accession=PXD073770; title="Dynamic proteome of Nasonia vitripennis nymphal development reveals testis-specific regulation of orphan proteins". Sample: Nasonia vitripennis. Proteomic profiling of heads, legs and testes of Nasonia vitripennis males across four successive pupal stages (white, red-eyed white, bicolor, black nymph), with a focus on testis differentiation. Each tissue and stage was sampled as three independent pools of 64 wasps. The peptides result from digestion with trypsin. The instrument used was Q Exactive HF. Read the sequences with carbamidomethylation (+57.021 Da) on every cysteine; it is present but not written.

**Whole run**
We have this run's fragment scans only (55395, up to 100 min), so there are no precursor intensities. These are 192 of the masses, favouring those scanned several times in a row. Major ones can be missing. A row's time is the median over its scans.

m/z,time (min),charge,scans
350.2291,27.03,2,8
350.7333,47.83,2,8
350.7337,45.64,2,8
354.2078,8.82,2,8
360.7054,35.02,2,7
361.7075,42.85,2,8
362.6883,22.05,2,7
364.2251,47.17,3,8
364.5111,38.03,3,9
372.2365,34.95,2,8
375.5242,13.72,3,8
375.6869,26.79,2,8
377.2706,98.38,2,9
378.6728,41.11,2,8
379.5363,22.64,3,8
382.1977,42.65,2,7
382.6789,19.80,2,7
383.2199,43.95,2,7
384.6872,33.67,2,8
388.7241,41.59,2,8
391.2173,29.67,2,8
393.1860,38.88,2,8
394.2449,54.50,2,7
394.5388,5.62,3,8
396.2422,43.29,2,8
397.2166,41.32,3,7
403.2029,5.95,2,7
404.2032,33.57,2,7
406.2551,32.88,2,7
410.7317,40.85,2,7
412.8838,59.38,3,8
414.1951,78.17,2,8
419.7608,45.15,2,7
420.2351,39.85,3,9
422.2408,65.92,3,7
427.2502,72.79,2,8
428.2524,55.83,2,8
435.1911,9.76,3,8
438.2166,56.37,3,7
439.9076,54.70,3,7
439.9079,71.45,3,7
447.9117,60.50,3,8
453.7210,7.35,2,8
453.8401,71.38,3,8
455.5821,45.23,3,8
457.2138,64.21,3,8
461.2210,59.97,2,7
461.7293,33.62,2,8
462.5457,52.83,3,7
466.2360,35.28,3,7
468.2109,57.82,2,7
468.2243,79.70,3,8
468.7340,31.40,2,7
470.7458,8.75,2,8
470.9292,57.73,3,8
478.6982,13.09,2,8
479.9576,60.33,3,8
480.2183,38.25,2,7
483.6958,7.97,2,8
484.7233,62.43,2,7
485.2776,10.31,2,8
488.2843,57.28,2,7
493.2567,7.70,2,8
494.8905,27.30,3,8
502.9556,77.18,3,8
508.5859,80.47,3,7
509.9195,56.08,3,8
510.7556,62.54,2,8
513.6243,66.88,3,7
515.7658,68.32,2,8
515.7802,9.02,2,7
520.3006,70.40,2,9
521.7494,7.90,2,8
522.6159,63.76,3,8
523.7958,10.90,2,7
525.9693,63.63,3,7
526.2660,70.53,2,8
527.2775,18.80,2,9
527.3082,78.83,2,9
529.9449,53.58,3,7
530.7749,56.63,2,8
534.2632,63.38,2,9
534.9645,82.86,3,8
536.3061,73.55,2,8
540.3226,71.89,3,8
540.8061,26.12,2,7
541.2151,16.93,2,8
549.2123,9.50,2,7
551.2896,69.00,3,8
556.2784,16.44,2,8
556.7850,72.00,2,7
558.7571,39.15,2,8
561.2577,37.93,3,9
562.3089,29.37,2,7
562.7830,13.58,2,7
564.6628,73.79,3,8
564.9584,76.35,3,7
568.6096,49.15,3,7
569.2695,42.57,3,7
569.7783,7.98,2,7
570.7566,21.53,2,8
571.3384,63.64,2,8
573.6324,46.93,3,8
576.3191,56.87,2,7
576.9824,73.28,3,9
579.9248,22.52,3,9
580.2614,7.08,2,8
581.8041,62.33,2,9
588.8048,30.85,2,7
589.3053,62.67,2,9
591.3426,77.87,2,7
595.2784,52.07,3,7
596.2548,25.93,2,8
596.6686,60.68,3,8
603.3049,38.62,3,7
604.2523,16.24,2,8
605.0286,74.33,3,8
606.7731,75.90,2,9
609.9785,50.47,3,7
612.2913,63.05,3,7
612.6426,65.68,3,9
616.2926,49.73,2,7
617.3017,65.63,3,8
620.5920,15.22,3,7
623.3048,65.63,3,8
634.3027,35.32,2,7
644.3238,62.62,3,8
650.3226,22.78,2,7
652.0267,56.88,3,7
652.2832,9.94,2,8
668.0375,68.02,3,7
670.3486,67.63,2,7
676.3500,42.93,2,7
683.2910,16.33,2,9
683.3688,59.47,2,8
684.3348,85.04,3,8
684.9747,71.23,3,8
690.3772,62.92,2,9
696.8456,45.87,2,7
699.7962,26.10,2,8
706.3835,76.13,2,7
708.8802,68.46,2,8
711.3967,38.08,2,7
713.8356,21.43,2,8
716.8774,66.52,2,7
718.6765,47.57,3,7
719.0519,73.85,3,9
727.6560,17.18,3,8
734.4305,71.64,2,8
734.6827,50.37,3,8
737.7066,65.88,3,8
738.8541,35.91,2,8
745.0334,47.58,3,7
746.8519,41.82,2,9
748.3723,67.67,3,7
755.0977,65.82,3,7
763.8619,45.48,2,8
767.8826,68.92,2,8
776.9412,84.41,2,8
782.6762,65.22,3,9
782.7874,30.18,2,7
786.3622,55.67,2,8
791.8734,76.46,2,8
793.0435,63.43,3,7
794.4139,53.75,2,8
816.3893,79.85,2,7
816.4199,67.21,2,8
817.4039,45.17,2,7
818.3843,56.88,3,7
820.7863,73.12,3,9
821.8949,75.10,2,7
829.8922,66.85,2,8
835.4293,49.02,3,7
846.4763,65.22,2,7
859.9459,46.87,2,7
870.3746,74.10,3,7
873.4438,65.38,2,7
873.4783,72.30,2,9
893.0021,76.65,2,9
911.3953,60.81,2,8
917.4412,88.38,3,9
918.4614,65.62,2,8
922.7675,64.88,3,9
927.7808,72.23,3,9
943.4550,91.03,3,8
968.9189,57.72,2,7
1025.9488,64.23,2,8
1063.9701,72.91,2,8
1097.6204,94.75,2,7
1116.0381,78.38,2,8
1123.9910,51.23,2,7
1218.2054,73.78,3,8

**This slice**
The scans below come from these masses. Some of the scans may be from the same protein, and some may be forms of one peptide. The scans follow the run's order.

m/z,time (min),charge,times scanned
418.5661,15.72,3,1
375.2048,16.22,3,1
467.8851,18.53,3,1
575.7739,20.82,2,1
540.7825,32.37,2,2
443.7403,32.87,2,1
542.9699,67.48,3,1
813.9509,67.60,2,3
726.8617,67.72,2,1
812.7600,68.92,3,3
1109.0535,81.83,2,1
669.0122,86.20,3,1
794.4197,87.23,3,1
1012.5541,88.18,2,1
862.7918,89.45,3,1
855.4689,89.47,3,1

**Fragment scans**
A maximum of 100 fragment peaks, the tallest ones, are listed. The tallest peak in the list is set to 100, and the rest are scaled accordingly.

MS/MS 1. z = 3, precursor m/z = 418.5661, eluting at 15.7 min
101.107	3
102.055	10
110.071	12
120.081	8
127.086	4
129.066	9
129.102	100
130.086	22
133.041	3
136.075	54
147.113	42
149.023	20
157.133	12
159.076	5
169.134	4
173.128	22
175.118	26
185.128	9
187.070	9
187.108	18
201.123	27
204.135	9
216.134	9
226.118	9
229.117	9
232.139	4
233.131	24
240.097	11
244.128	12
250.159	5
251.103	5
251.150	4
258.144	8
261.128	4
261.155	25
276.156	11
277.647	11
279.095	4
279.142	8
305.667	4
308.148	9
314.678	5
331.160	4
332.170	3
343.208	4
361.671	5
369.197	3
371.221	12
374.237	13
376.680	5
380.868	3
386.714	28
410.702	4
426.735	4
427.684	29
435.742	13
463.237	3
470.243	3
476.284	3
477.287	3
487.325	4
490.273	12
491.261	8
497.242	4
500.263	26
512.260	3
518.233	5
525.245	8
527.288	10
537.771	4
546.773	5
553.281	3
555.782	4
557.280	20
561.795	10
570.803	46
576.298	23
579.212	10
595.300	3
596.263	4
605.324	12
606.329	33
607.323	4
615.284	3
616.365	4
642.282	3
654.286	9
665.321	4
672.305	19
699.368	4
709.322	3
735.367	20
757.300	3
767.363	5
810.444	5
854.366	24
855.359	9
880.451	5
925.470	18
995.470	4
Peak identities: 147.113 [y1 +K], 261.155 [y2 +N], 374.237 [y3 +L], 487.325 [y4 +I], 616.365 [y5 +E], 810.444 [y7 +GH], 925.470 [y8 +D], 463.237 [y8 2+], 527.288 [y9 2+ +K], 570.803 [y10 2+ +S], 380.868 [y10 3+], 201.123 [b2 +IS], 767.363 [b7], 880.451 [b8 +I], 129.102 [y1-H2O], 130.086 [y1-NH3], 244.128 [y2-NH3], 561.795 [y10-H2O 2+], 173.128 [a2], 331.160 [int SKD], 101.107 [imm K], 102.055 [imm E], 110.071 [imm H]
Top candidate: ISKDGHEILNK
Probability: 99%

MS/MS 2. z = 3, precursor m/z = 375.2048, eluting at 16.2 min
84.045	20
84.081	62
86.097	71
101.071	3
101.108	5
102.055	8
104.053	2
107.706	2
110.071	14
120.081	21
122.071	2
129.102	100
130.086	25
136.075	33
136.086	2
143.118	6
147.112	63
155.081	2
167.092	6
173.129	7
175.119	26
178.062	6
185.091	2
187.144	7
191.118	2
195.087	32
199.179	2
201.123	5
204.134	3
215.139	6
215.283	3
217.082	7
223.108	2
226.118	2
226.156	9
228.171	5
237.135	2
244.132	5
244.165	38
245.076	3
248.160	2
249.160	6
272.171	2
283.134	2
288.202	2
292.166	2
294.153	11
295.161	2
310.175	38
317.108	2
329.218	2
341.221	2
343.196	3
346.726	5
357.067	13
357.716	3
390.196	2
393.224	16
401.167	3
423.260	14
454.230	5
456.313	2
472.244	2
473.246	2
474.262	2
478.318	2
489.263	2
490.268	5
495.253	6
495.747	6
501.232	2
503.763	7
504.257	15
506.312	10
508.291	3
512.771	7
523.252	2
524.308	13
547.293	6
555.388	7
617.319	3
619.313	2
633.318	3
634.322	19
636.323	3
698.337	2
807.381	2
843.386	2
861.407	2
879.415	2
Peak identities: 147.112 [y1 +K], 310.175 [y2 +Y], 423.260 [y3 +L], 524.308 [y4 +T], 512.771 [y8 2+], 228.171 [b2 +VK], 343.196 [b3 +D], 472.244 [b4 +E], 129.102 [y1-H2O], 130.086 [y1-NH3], 292.166 [y2-H2O], 879.415 [y7-NH3], 503.763 [y8-H2O 2+], 504.257 [y8-NH3 2+], 454.230 [b4-H2O], 501.232 [int KDEQ], 84.045 [imm E-H2O], 84.081 [imm K-NH3], 86.097 [imm L/I], 101.071 [imm Q], 101.108 [imm K], 102.055 [imm E], 136.075 [imm Y]
Top candidate: VKDEQTLYK
Probability: 99%

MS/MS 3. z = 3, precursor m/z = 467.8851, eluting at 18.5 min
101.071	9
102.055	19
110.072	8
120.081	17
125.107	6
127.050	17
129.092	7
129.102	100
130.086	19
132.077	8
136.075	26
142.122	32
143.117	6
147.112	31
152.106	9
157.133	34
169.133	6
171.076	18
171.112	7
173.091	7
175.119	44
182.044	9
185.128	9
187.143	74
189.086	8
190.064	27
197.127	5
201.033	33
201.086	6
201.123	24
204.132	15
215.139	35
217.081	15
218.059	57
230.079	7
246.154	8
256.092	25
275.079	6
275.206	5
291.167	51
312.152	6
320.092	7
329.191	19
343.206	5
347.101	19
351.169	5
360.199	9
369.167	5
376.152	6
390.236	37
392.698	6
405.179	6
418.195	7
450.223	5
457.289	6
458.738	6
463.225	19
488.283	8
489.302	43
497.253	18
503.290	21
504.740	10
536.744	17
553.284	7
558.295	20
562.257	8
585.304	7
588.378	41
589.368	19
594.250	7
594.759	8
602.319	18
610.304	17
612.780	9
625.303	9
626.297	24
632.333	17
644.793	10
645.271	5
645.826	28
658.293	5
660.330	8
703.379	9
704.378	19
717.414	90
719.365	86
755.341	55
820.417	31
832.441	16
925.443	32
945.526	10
Peak identities: 175.119 [y1 +R], 246.154 [y2 +A], 360.199 [y3 +N], 497.253 [y4 +H], 626.297 [y5 +E], 755.341 [y6 +E], 925.443 [y8 +GI], 463.225 [y8 2+], 536.744 [y9 2+ +M[Oxidation]], 594.250 [y10 2+ +D], 215.139 [b2 +LT], 369.167 [y6-H2O 2+], 562.257 [y10-CH4SO 2+], 197.127 [b2-H2O], 312.152 [b3-H2O], 187.143 [a2], 320.092 [int DM[Oxidation]G], 102.055 [imm E], 110.072 [imm H]
Top candidate: LTDM[Oxidation]GIEEHNAR
Probability: 99%
Likely co-fragmented peptide: GCEVVVSGK, 2+, precursor 467.74. Ions: 147.112 [y1], 204.132 [y2], 218.059 [b2], 291.167 [y3], 347.101 [b3], 390.236 [y4], 489.302 [y5], 717.414 [y7]

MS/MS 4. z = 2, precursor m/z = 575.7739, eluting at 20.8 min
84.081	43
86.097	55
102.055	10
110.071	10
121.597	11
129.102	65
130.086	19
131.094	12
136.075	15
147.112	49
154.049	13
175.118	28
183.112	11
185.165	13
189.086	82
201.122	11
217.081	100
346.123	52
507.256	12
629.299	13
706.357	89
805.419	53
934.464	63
Peak identities: 147.112 [y1 +K], 507.256 [y4 +CSI], 706.357 [y6 +AQ], 805.419 [y7 +V], 934.464 [y8 +E], 217.081 [b2 +SE], 346.123 [b3 +E], 129.102 [y1-H2O], 130.086 [y1-NH3], 189.086 [a2], 183.112 [int SI-H2O], 201.122 [int SI], 84.081 [imm K-NH3], 86.097 [imm L/I], 102.055 [imm E]
Top candidate: SEEVAQCSIK
Probability: 99%

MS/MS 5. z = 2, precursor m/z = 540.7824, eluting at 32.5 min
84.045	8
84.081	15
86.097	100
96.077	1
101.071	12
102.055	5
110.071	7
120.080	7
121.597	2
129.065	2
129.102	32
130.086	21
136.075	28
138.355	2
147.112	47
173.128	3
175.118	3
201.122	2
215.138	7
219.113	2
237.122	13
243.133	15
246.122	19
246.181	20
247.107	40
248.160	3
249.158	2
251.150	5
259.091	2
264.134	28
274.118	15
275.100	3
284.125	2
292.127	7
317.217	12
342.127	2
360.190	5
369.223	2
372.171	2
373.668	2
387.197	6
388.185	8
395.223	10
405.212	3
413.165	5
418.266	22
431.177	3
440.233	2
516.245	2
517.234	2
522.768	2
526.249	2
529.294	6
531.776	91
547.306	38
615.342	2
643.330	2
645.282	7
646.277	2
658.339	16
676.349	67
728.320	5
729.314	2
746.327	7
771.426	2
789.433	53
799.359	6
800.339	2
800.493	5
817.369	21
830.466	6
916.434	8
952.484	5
Peak identities: 147.112 [y1 +K], 246.181 [y2 +V], 317.217 [y3 +A], 418.266 [y4 +T], 547.306 [y5 +E], 676.349 [y6 +E], 789.433 [y7 +L], 395.223 [y7 2+], 292.127 [b2 +QY], 405.212 [b3 +L], 129.102 [y1-H2O], 130.086 [y1-NH3], 201.122 [y4-NH3 2+], 529.294 [y5-H2O], 658.339 [y6-H2O], 771.426 [y7-H2O], 274.118 [b2-H2O], 275.100 [b2-NH3], 387.197 [b3-H2O], 388.185 [b3-NH3], 516.245 [b4-H2O], 645.282 [b5-H2O], 746.327 [b6-H2O], 817.369 [b7-H2O], 916.434 [b8-H2O], 101.071 [a1], 264.134 [a2], 531.776 [precursor-H2O 2+], 215.138 [int LE-CO], 243.133 [int LE], 259.091 [int EE], 431.177 [int EETA], 84.045 [imm E-H2O], 84.081 [imm K-NH3], 86.097 [imm L/I], 102.055 [imm E], 136.075 [imm Y]
Top candidate: QYLEETAVK
Probability: 99%

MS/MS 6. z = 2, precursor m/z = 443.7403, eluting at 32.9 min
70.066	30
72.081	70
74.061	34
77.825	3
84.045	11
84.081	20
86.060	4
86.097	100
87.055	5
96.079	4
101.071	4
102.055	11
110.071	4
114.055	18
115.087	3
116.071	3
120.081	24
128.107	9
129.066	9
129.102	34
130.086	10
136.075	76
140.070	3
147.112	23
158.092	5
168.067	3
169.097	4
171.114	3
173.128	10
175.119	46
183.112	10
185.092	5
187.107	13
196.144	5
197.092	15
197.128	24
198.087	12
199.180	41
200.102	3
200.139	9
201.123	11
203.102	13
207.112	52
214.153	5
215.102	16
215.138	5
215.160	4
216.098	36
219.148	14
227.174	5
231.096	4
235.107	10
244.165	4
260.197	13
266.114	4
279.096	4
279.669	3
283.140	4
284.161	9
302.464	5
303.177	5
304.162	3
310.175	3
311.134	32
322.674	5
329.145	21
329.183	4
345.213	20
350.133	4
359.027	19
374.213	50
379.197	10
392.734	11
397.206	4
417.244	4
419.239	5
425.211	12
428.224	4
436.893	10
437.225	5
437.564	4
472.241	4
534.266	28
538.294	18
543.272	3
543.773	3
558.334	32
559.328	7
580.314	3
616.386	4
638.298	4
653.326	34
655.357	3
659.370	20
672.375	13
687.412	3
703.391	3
Peak identities: 175.119 [y1 +R], 303.177 [y2 +Q], 374.213 [y3 +A], 558.334 [y5 +IA], 279.669 [y5 2+], 672.375 [y6 +N], 114.055 [b1 +[Acetyl]-A], 215.102 [b2 +T], 329.145 [b3 +N], 158.092 [y1-NH3], 428.224 [y4-NH3], 655.357 [y6-NH3], 197.092 [b2-H2O], 311.134 [b3-H2O], 86.060 [a1], 187.107 [a2], 329.183 [int TNI], 74.061 [imm T], 84.045 [imm Q-NH3], 86.097 [imm L/I], 87.055 [imm N], 101.071 [imm Q]
Top candidate: [Acetyl]-ATNIAAQR
Probability: 99%

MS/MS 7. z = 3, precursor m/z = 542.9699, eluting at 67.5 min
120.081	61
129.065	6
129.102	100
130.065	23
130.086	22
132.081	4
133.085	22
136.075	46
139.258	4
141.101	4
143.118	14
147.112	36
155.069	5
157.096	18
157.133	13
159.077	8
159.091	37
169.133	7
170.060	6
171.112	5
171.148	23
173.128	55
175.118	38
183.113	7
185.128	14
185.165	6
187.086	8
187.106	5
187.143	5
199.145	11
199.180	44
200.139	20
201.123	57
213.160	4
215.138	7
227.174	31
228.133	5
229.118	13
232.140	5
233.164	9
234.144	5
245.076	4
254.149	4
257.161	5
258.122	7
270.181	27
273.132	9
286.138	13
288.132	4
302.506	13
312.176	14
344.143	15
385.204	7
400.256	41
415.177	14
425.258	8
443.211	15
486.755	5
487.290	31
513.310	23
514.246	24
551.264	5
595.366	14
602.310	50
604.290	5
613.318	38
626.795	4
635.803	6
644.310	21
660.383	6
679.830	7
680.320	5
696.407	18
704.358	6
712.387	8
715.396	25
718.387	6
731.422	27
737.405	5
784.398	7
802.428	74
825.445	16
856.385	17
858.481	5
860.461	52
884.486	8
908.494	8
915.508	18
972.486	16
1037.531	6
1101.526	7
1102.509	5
Peak identities: 147.112 [y1 +K], 400.256 [y4 +PGV], 487.290 [y5 +S], 602.310 [y6 +D], 715.396 [y7 +I], 802.428 [y8 +S], 915.508 [y9 +I], 199.145 [b2 +VV], 443.211 [b4 +ED], 613.318 [b6 +VA], 712.387 [b7 +V], 129.102 [y1-H2O], 130.086 [y1-NH3], 171.148 [a2], 254.149 [int PGV], 270.181 [int VAV], 286.138 [int DVA], 344.143 [int VED], 385.204 [int DVAV]
Top candidate: VVEDVAVISIDSPGVK
Probability: 99%

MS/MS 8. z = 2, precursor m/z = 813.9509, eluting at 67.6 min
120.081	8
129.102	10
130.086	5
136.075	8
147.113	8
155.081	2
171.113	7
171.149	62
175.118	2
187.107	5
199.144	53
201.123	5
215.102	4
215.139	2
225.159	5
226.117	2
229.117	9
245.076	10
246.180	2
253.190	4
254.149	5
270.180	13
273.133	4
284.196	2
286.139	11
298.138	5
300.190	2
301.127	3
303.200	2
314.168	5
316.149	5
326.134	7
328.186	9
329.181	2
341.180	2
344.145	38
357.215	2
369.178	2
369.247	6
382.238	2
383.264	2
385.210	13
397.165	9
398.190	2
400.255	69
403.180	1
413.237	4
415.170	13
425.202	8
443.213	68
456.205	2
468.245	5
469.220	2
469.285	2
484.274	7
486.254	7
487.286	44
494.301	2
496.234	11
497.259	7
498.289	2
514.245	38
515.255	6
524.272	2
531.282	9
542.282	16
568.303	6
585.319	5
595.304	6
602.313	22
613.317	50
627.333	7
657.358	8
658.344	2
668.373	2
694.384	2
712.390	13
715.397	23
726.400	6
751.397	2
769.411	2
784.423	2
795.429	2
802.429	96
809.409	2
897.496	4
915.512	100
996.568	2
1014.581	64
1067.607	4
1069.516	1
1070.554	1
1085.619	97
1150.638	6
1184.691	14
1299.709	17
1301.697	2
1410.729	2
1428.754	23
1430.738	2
The same neutral mass as scan 7, at another charge and at about the same time. The peaks in common include that scan's b7, y1, y4, y5, y6, y7, y8 and y9.
Peak identities: 147.113 [y1 +K], 246.180 [y2 +V], 303.200 [y3 +G], 400.255 [y4 +P], 487.286 [y5 +S], 602.313 [y6 +D], 715.397 [y7 +I], 802.429 [y8 +S], 915.512 [y9 +I], 1014.581 [y10 +V], 1085.619 [y11 +A], 1184.691 [y12 +V], 1299.709 [y13 +D], 1428.754 [y14 +E], 199.144 [b2 +VV], 328.186 [b3 +E], 443.213 [b4 +D], 542.282 [b5 +V], 613.317 [b6 +A], 712.390 [b7 +V], 129.102 [y1-H2O], 130.086 [y1-NH3], 784.423 [y8-H2O], 897.496 [y9-H2O], 996.568 [y10-H2O], 1067.607 [y11-H2O], 425.202 [b4-H2O], 524.272 [b5-H2O], 595.304 [b6-H2O], 171.149 [a2], 300.190 [a3], 585.319 [a6], 155.081 [int PG], 171.113 [int VA], 187.107 [int DV-CO], 201.123 [int IS], 215.102 [int DV], 229.117 [int VE], 245.076 [int ED], 254.149 [int PGV], 270.180 [int VAV], 284.196 [int AVI], 286.139 [int DVA], 298.138 [int SID-H2O], 316.149 [int SID], 326.134 [int VED-H2O], 341.180 [int SPGV], 344.145 [int VED], 383.264 [int VAVI], 385.210 [int DVAV], 403.180 [int SIDS]
Top candidate: VVEDVAVISIDSPGVK
Probability: 99%

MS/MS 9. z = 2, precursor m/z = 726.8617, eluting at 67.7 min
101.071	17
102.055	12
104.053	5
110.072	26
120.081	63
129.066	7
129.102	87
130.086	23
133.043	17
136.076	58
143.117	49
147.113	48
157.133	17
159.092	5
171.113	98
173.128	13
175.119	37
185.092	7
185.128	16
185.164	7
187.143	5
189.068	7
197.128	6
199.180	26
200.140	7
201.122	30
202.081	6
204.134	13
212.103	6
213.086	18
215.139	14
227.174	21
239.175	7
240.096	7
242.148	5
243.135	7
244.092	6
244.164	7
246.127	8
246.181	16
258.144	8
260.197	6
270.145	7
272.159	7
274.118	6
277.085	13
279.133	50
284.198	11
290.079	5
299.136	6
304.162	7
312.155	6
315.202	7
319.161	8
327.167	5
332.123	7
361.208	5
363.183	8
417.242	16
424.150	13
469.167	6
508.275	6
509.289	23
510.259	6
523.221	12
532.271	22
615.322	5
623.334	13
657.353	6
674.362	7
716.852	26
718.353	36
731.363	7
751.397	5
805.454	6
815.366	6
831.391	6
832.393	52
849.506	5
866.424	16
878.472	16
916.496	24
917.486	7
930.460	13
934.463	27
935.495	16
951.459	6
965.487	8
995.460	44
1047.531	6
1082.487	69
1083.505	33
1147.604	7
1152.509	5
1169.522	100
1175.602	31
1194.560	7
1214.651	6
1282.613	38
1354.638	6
Peak identities: 175.119 [y1 +R], 304.162 [y2 +E], 417.242 [y3 +L], 532.271 [y4 +D], 718.353 [y5 +W], 832.393 [y6 +N], 995.460 [y7 +Y], 1082.487 [y8 +S], 1169.522 [y9 +S], 1282.613 [y10 +L], 171.113 [b2 +VA], 284.198 [b3 +L], 815.366 [y6-NH3], 1152.509 [y9-NH3], 143.117 [a2], 272.159 [int ALS], 102.055 [imm E], 136.076 [imm Y], 159.092 [imm W]
Top candidate: VALSSYNWDLER
Probability: 99%

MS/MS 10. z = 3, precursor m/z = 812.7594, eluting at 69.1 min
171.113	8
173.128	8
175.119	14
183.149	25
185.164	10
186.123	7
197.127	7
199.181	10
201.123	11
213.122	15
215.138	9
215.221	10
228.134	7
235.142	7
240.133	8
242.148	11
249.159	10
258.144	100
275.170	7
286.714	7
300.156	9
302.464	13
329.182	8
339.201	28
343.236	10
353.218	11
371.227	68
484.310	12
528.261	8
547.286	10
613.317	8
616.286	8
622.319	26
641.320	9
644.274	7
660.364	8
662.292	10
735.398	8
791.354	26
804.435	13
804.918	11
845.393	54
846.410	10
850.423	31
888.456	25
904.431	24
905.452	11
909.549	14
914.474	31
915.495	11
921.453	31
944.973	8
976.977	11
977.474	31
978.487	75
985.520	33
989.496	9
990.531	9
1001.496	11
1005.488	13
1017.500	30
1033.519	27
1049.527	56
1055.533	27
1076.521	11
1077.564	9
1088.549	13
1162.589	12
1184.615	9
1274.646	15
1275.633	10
Peak identities: 275.170 [y2 +QK], 622.319 [y5 +SM[Oxidation]L], 735.398 [y6 +I], 850.423 [y7 +D], 978.487 [y9 +GA], 1049.527 [y10 +A], 976.977 [y18 2+], 1033.519 [y19 2+ +I], 258.144 [b3 +SAV], 371.227 [b4 +L], 484.310 [b5 +I], 1274.646 [b12], 904.431 [y8-NH3], 985.520 [y10-CH4SO], 944.973 [y18-CH4SO 2+], 240.133 [b3-H2O], 353.218 [b4-H2O], 171.113 [int AV], 173.128 [int IS-CO], 186.123 [int GK], 201.123 [int IS], 242.148 [int LQ], 300.156 [int ADI]
Top candidate: SAVLISGKPNCFIAGADISM[Oxidation]LQK
Probability: 99%

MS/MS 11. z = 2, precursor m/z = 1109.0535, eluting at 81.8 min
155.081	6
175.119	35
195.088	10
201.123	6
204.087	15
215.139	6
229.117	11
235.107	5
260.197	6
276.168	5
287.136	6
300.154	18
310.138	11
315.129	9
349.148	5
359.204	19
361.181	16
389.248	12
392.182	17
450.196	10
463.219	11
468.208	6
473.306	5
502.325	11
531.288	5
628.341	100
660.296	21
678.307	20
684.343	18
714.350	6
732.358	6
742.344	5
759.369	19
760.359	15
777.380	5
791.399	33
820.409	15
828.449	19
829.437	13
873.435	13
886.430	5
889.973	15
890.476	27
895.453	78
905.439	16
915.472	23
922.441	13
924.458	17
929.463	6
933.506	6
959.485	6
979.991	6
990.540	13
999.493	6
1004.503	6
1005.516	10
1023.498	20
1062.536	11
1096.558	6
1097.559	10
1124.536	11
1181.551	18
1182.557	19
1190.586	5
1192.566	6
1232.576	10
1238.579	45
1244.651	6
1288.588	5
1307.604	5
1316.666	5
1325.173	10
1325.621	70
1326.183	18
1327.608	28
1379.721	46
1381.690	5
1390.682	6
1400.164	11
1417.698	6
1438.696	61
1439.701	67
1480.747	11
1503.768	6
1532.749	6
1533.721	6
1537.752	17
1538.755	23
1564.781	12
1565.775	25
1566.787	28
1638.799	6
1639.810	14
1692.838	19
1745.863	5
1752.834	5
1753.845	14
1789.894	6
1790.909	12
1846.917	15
Peak identities: 260.197 [y2 +IK], 502.325 [y4 +LE], 1379.721 [y12], 1480.747 [y13 +T], 1692.838 [y15 +PD], 1789.894 [y16 +P], 895.453 [y16 2+], 1846.917 [y17 +G], 959.485 [y18 2+ +A], 300.154 [b3 +GEI], 1790.909 [y16 M+1]
Top candidate: GEIAGPPDTPYEGGNFILEIK
Probability: 90%
Likely co-fragmented peptide: DLYANTVLSGGTTMYPGIADR, 2+, precursor 1108.04. Ions: 175.119 [y1], 229.117 [b2], 361.181 [y3], 392.182 [b3], 463.219 [b4], 531.288 [y5], 628.341 [y6], 678.307 [b6], 777.380 [b7], 791.399 [y7], 922.441 [y8], 1124.536 [y10], 1238.579 [y12], 1325.621 [y13], 1438.696 [y14]

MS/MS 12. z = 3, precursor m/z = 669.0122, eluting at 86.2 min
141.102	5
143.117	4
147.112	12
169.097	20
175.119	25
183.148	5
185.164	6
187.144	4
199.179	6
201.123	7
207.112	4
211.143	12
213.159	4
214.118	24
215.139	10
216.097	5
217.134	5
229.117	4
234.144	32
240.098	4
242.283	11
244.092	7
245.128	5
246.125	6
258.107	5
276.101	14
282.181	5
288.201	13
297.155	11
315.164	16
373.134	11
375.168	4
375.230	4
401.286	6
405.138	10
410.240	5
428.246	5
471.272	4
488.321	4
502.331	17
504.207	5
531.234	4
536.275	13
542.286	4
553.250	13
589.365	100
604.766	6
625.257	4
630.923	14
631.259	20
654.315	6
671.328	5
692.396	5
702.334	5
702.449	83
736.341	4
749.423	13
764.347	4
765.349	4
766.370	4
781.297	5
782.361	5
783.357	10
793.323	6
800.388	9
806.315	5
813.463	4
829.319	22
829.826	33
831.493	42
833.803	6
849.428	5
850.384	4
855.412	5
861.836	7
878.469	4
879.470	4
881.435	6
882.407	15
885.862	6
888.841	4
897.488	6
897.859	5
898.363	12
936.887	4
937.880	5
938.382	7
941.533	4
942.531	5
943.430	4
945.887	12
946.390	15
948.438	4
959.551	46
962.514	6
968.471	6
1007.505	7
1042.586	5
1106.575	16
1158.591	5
Peak identities: 175.119 [y1 +R], 288.201 [y2 +L], 401.286 [y3 +I], 502.331 [y4 +T], 589.365 [y5 +S], 702.449 [y6 +I], 831.493 [y7 +E], 959.551 [y8 +Q], 1106.575 [y9 +M[Oxidation]], 214.118 [b2 +VN], 315.164 [b3 +T], 428.246 [b4 +L], 542.286 [b5 +N], 671.328 [b6 +E], 800.388 [b7 +E], 941.533 [y8-H2O], 942.531 [y8-NH3], 471.272 [y8-H2O 2+], 1042.586 [y9-CH4SO], 297.155 [b3-H2O], 410.240 [b4-H2O], 654.315 [b6-NH3], 782.361 [b7-H2O], 783.357 [b7-NH3], 881.435 [b8-H2O], 882.407 [b8-NH3], 187.144 [int TL-CO], 201.123 [int IS], 215.139 [int TL], 216.097 [int NT], 229.117 [int EV], 240.098 [int QE-H2O], 244.092 [int NE], 258.107 [int QE], 276.101 [int M[Oxidation]Q], 373.134 [int NEE], 375.168 [int VM[Oxidation]Q], 504.207 [int EVM[Oxidation]Q]
Top candidate: VNTLNEEVM[Oxidation]QEISTILR
Probability: 99%
Likely co-fragmented peptide: AANLGVLSTAVEEGGFILSR, 3+, precursor 668.70. Ions: 488.321 [y4], 749.423 [y7], 878.469 [y8], 1007.505 [y9]

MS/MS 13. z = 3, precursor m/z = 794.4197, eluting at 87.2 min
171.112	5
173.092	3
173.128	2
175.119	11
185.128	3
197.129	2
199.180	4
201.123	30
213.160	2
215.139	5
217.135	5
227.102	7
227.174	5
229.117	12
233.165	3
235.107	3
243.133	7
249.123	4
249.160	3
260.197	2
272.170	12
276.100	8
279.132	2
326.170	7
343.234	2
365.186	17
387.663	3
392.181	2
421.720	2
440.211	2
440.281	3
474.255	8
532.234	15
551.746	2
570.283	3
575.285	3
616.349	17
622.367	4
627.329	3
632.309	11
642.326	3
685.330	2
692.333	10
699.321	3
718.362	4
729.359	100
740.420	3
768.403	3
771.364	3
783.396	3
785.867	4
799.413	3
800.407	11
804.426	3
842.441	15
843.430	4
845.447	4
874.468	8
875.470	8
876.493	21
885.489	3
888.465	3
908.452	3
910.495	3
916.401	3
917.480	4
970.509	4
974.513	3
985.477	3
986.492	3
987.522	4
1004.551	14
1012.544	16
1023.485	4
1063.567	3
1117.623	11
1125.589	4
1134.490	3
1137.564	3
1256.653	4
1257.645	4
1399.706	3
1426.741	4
Peak identities: 175.119 [y1 +R], 575.285 [y6], 632.309 [y7 +G], 729.359 [y8 +P], 365.186 [y8 2+], 842.441 [y9 +L], 421.720 [y9 2+], 1012.544 [y11 +GL], 1256.653 [y13 +ML], 876.493 [y18 2+], 800.407 [b8], 1125.589 [b11 +PEV], 1426.741 [b14 +MLG], 875.470 [b17 2+ +LLP], 783.396 [b8-NH3], 171.112 [int GL], 199.180 [int LL-CO], 201.123 [int EV-CO], 227.102 [int PE], 227.174 [int LL], 229.117 [int EV], 326.170 [int PEV]
Top candidate: DDKTGLGLPEVMLGLLPGGGGTQR
Probability: 90%

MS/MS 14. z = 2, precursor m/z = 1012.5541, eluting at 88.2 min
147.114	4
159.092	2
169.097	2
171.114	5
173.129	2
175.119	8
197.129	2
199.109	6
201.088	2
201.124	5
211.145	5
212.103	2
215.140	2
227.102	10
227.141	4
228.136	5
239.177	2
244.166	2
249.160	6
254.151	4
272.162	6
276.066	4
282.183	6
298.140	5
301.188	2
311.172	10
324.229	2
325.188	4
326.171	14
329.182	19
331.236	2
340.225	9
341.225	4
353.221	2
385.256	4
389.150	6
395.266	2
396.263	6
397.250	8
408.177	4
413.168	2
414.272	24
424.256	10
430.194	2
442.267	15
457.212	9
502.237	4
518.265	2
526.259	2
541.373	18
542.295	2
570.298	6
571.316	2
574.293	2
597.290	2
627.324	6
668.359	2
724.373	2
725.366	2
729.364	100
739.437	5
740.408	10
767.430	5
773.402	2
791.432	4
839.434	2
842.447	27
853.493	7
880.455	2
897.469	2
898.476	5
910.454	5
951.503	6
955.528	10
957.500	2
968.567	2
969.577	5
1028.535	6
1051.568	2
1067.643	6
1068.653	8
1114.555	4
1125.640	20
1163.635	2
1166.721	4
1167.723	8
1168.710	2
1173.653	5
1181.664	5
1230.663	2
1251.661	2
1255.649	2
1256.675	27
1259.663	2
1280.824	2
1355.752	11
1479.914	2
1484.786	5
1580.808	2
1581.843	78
Peak identities: 175.119 [y1 +R], 518.265 [y5], 729.364 [y8 +PGG], 842.447 [y9 +L], 955.528 [y10 +L], 1125.640 [y12 +LG], 1256.675 [y13 +M], 1355.752 [y14 +V], 1484.786 [y15 +E], 1581.843 [y16 +P], 791.432 [y16 2+], 272.162 [b3 +TGL], 329.182 [b4 +G], 442.267 [b5 +L], 668.359 [b7 +PE], 767.430 [b8 +V], 898.476 [b9 +M], 1181.664 [b12 +LGL], 254.151 [b3-H2O], 311.172 [b4-H2O], 424.256 [b5-H2O], 880.455 [b9-H2O], 1163.635 [b12-H2O], 244.166 [a3], 301.188 [a4], 414.272 [a5], 739.437 [a8], 171.114 [int GL], 199.109 [int PE-CO], 211.145 [int LP], 212.103 [int PGG], 227.102 [int PE], 228.136 [int GLG], 324.229 [int LLP], 325.188 [int LPGG], 326.171 [int PEV], 457.212 [int PEVM], 570.298 [int PEVML]
Top candidate: TGLGLPEVMLGLLPGGGGTQR selected as M+1
Probability: 99%

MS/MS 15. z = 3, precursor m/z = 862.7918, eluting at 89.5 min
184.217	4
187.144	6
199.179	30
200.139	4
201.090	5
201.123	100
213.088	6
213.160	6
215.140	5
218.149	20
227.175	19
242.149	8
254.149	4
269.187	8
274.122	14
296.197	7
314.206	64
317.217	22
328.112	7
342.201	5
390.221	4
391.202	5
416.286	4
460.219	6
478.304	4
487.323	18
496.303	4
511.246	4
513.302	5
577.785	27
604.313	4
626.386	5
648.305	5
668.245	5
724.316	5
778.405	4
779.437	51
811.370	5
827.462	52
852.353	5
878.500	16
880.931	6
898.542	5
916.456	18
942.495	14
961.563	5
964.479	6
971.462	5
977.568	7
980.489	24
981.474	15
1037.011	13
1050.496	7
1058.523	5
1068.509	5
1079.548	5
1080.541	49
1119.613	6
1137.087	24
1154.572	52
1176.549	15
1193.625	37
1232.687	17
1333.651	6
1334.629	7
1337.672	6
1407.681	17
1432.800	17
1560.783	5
Peak identities: 218.149 [y2 +AK], 317.217 [y3 +V], 416.286 [y4 +V], 487.323 [y5 +A], 827.462 [y8 +PQD], 942.495 [y9 +D], 1154.572 [y11 +PD], 577.785 [y11 2+], 880.931 [y17 2+], 916.456 [y18 2+ +A], 980.489 [y19 2+ +Q], 1080.541 [y21 2+ +SL], 1137.087 [y22 2+ +L], 1193.625 [y23 2+ +L], 201.123 [b2 +TV], 314.206 [b3 +L], 1432.800 [b14], 200.139 [y2-H2O], 296.197 [b3-H2O], 199.179 [int LL-CO], 213.088 [int PD], 213.160 [int VL], 227.175 [int LL], 242.149 [int LQ], 328.112 [int PDD], 511.246 [int PQDAV]
Top candidate: TVLLSLQALLSAAEPDDPQDAVVAK with a sodium ion in place of a proton (+21.982 Da) (unlocalised)
Probability: 90%

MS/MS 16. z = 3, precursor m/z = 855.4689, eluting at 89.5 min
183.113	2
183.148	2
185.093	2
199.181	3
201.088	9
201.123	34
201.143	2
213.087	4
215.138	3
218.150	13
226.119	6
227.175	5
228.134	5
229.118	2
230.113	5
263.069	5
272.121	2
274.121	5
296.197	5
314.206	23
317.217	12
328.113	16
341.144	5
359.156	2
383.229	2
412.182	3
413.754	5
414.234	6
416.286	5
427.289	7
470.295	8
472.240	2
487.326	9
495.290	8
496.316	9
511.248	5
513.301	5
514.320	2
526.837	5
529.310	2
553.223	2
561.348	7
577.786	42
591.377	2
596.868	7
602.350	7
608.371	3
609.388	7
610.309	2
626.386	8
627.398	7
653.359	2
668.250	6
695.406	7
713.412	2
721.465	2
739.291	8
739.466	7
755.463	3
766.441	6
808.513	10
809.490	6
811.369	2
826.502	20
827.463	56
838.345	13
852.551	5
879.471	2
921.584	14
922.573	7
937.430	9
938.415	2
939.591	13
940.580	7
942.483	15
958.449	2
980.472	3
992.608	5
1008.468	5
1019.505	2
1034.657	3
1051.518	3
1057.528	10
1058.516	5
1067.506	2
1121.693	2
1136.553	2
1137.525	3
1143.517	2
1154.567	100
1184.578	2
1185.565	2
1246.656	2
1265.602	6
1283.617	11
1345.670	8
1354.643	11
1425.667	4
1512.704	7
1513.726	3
Relative to scan 15, this peptide measures about 21.97 Da lighter. The peaks in common include that scan's y2, y3, y4, y5, y8, y9, y11 and y11 2+.
Peak identities: 218.150 [y2 +AK], 317.217 [y3 +V], 416.286 [y4 +V], 487.326 [y5 +A], 602.350 [y6 +D], 827.463 [y8 +PQ], 414.234 [y8 2+], 942.483 [y9 +D], 1057.528 [y10 +D], 1154.567 [y11 +P], 577.786 [y11 2+], 1283.617 [y12 +E], 1354.643 [y13 +A], 1425.667 [y14 +A], 1512.704 [y15 +S], 201.123 [b2 +TV], 314.206 [b3 +L], 427.289 [b4 +L], 514.320 [b5 +S], 627.398 [b6 +L], 755.463 [b7 +Q], 826.502 [b8 +A], 939.591 [b9 +L], 470.295 [y5-NH3], 1136.553 [y11-H2O], 1137.525 [y11-NH3], 1265.602 [y12-H2O], 183.113 [b2-H2O], 296.197 [b3-H2O], 496.316 [b5-H2O], 609.388 [b6-H2O], 921.584 [b9-H2O], 922.573 [b9-NH3], 1034.657 [b10-H2O], 1121.693 [b11-H2O], 185.093 [int PD-CO], 199.181 [int LL-CO], 201.088 [int AE], 213.087 [int PD], 226.119 [int PQ], 227.175 [int LL], 230.113 [int SAA], 272.121 [int AAE], 328.113 [int PDD], 341.144 [int DPQ], 359.156 [int SAAE], 412.182 [int PQDA], 511.248 [int PQDAV], 553.223 [int PDDPQ], 668.250 [int PDDPQD]
Top candidate: TVLLSLQALLSAAEPDDPQDAVVAK
Probability: 99%

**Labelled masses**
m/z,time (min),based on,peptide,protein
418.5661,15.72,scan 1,ISKDGHEILNK,"Trifunctional enzyme subunit alpha, mitochondrial (A0A7M7GF85)"
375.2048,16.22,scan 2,VKDEQTLYK,"Trifunctional enzyme subunit alpha, mitochondrial (A0A7M7GF85)"
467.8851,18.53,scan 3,LTDM[Oxidation]GIEEHNAR,E2 ubiquitin-conjugating enzyme (A0A7M7Q5W1)
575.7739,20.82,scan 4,SEEVAQCSIK,E2 ubiquitin-conjugating enzyme (A0A7M7Q5W1)
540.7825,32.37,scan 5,QYLEETAVK,"Trifunctional enzyme subunit alpha, mitochondrial (A0A7M7GF85)"
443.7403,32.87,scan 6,[Acetyl]-ATNIAAQR,E2 ubiquitin-conjugating enzyme (A0A7M7Q5W1)
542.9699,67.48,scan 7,VVEDVAVISIDSPGVK,"Trifunctional enzyme subunit alpha, mitochondrial (A0A7M7GF85)"
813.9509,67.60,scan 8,VVEDVAVISIDSPGVK,"Trifunctional enzyme subunit alpha, mitochondrial (A0A7M7GF85)"
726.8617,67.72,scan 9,VALSSYNWDLER,E2 ubiquitin-conjugating enzyme (A0A7M7Q5W1)
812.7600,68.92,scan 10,SAVLISGKPNCFIAGADISM[Oxidation]LQK,"Trifunctional enzyme subunit alpha, mitochondrial (A0A7M7GF85)"
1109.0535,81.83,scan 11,GEIAGPPDTPYEGGNFILEIK,E2 ubiquitin-conjugating enzyme (A0A7M7Q5W1)
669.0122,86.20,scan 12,VNTLNEEVM[Oxidation]QEISTILR,"Trifunctional enzyme subunit alpha, mitochondrial (A0A7M7GF85)"
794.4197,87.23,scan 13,DDKTGLGLPEVMLGLLPGGGGTQR,"Trifunctional enzyme subunit alpha, mitochondrial (A0A7M7GF85)"
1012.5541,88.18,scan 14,TGLGLPEVMLGLLPGGGGTQR selected as M+1,"Trifunctional enzyme subunit alpha, mitochondrial (A0A7M7GF85)"
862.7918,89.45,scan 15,"TVLLSLQALLSAAEPDDPQDAVVAK, carrying a sodium ion in place of a proton (+21.982 Da) at an undetermined site",E2 ubiquitin-conjugating enzyme (A0A7M7Q5W1)
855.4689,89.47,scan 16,TVLLSLQALLSAAEPDDPQDAVVAK,E2 ubiquitin-conjugating enzyme (A0A7M7Q5W1)

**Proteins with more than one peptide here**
- Scans 1, 2, 5, 7, 8, 10, 12, 13 and 14: 8 peptides of Trifunctional enzyme subunit alpha, mitochondrial (A0A7M7GF85). These scans cover residues 46-78, 88-130, 165-188 and 239-247 of its 765 residues.
- Scans 3, 4, 6, 9, 11, 15 and 16: 6 peptides of E2 ubiquitin-conjugating enzyme (A0A7M7Q5W1). These scans cover residues 2-9, 20-29, 42-62, 109-133 and 170-193 of its 200 residues.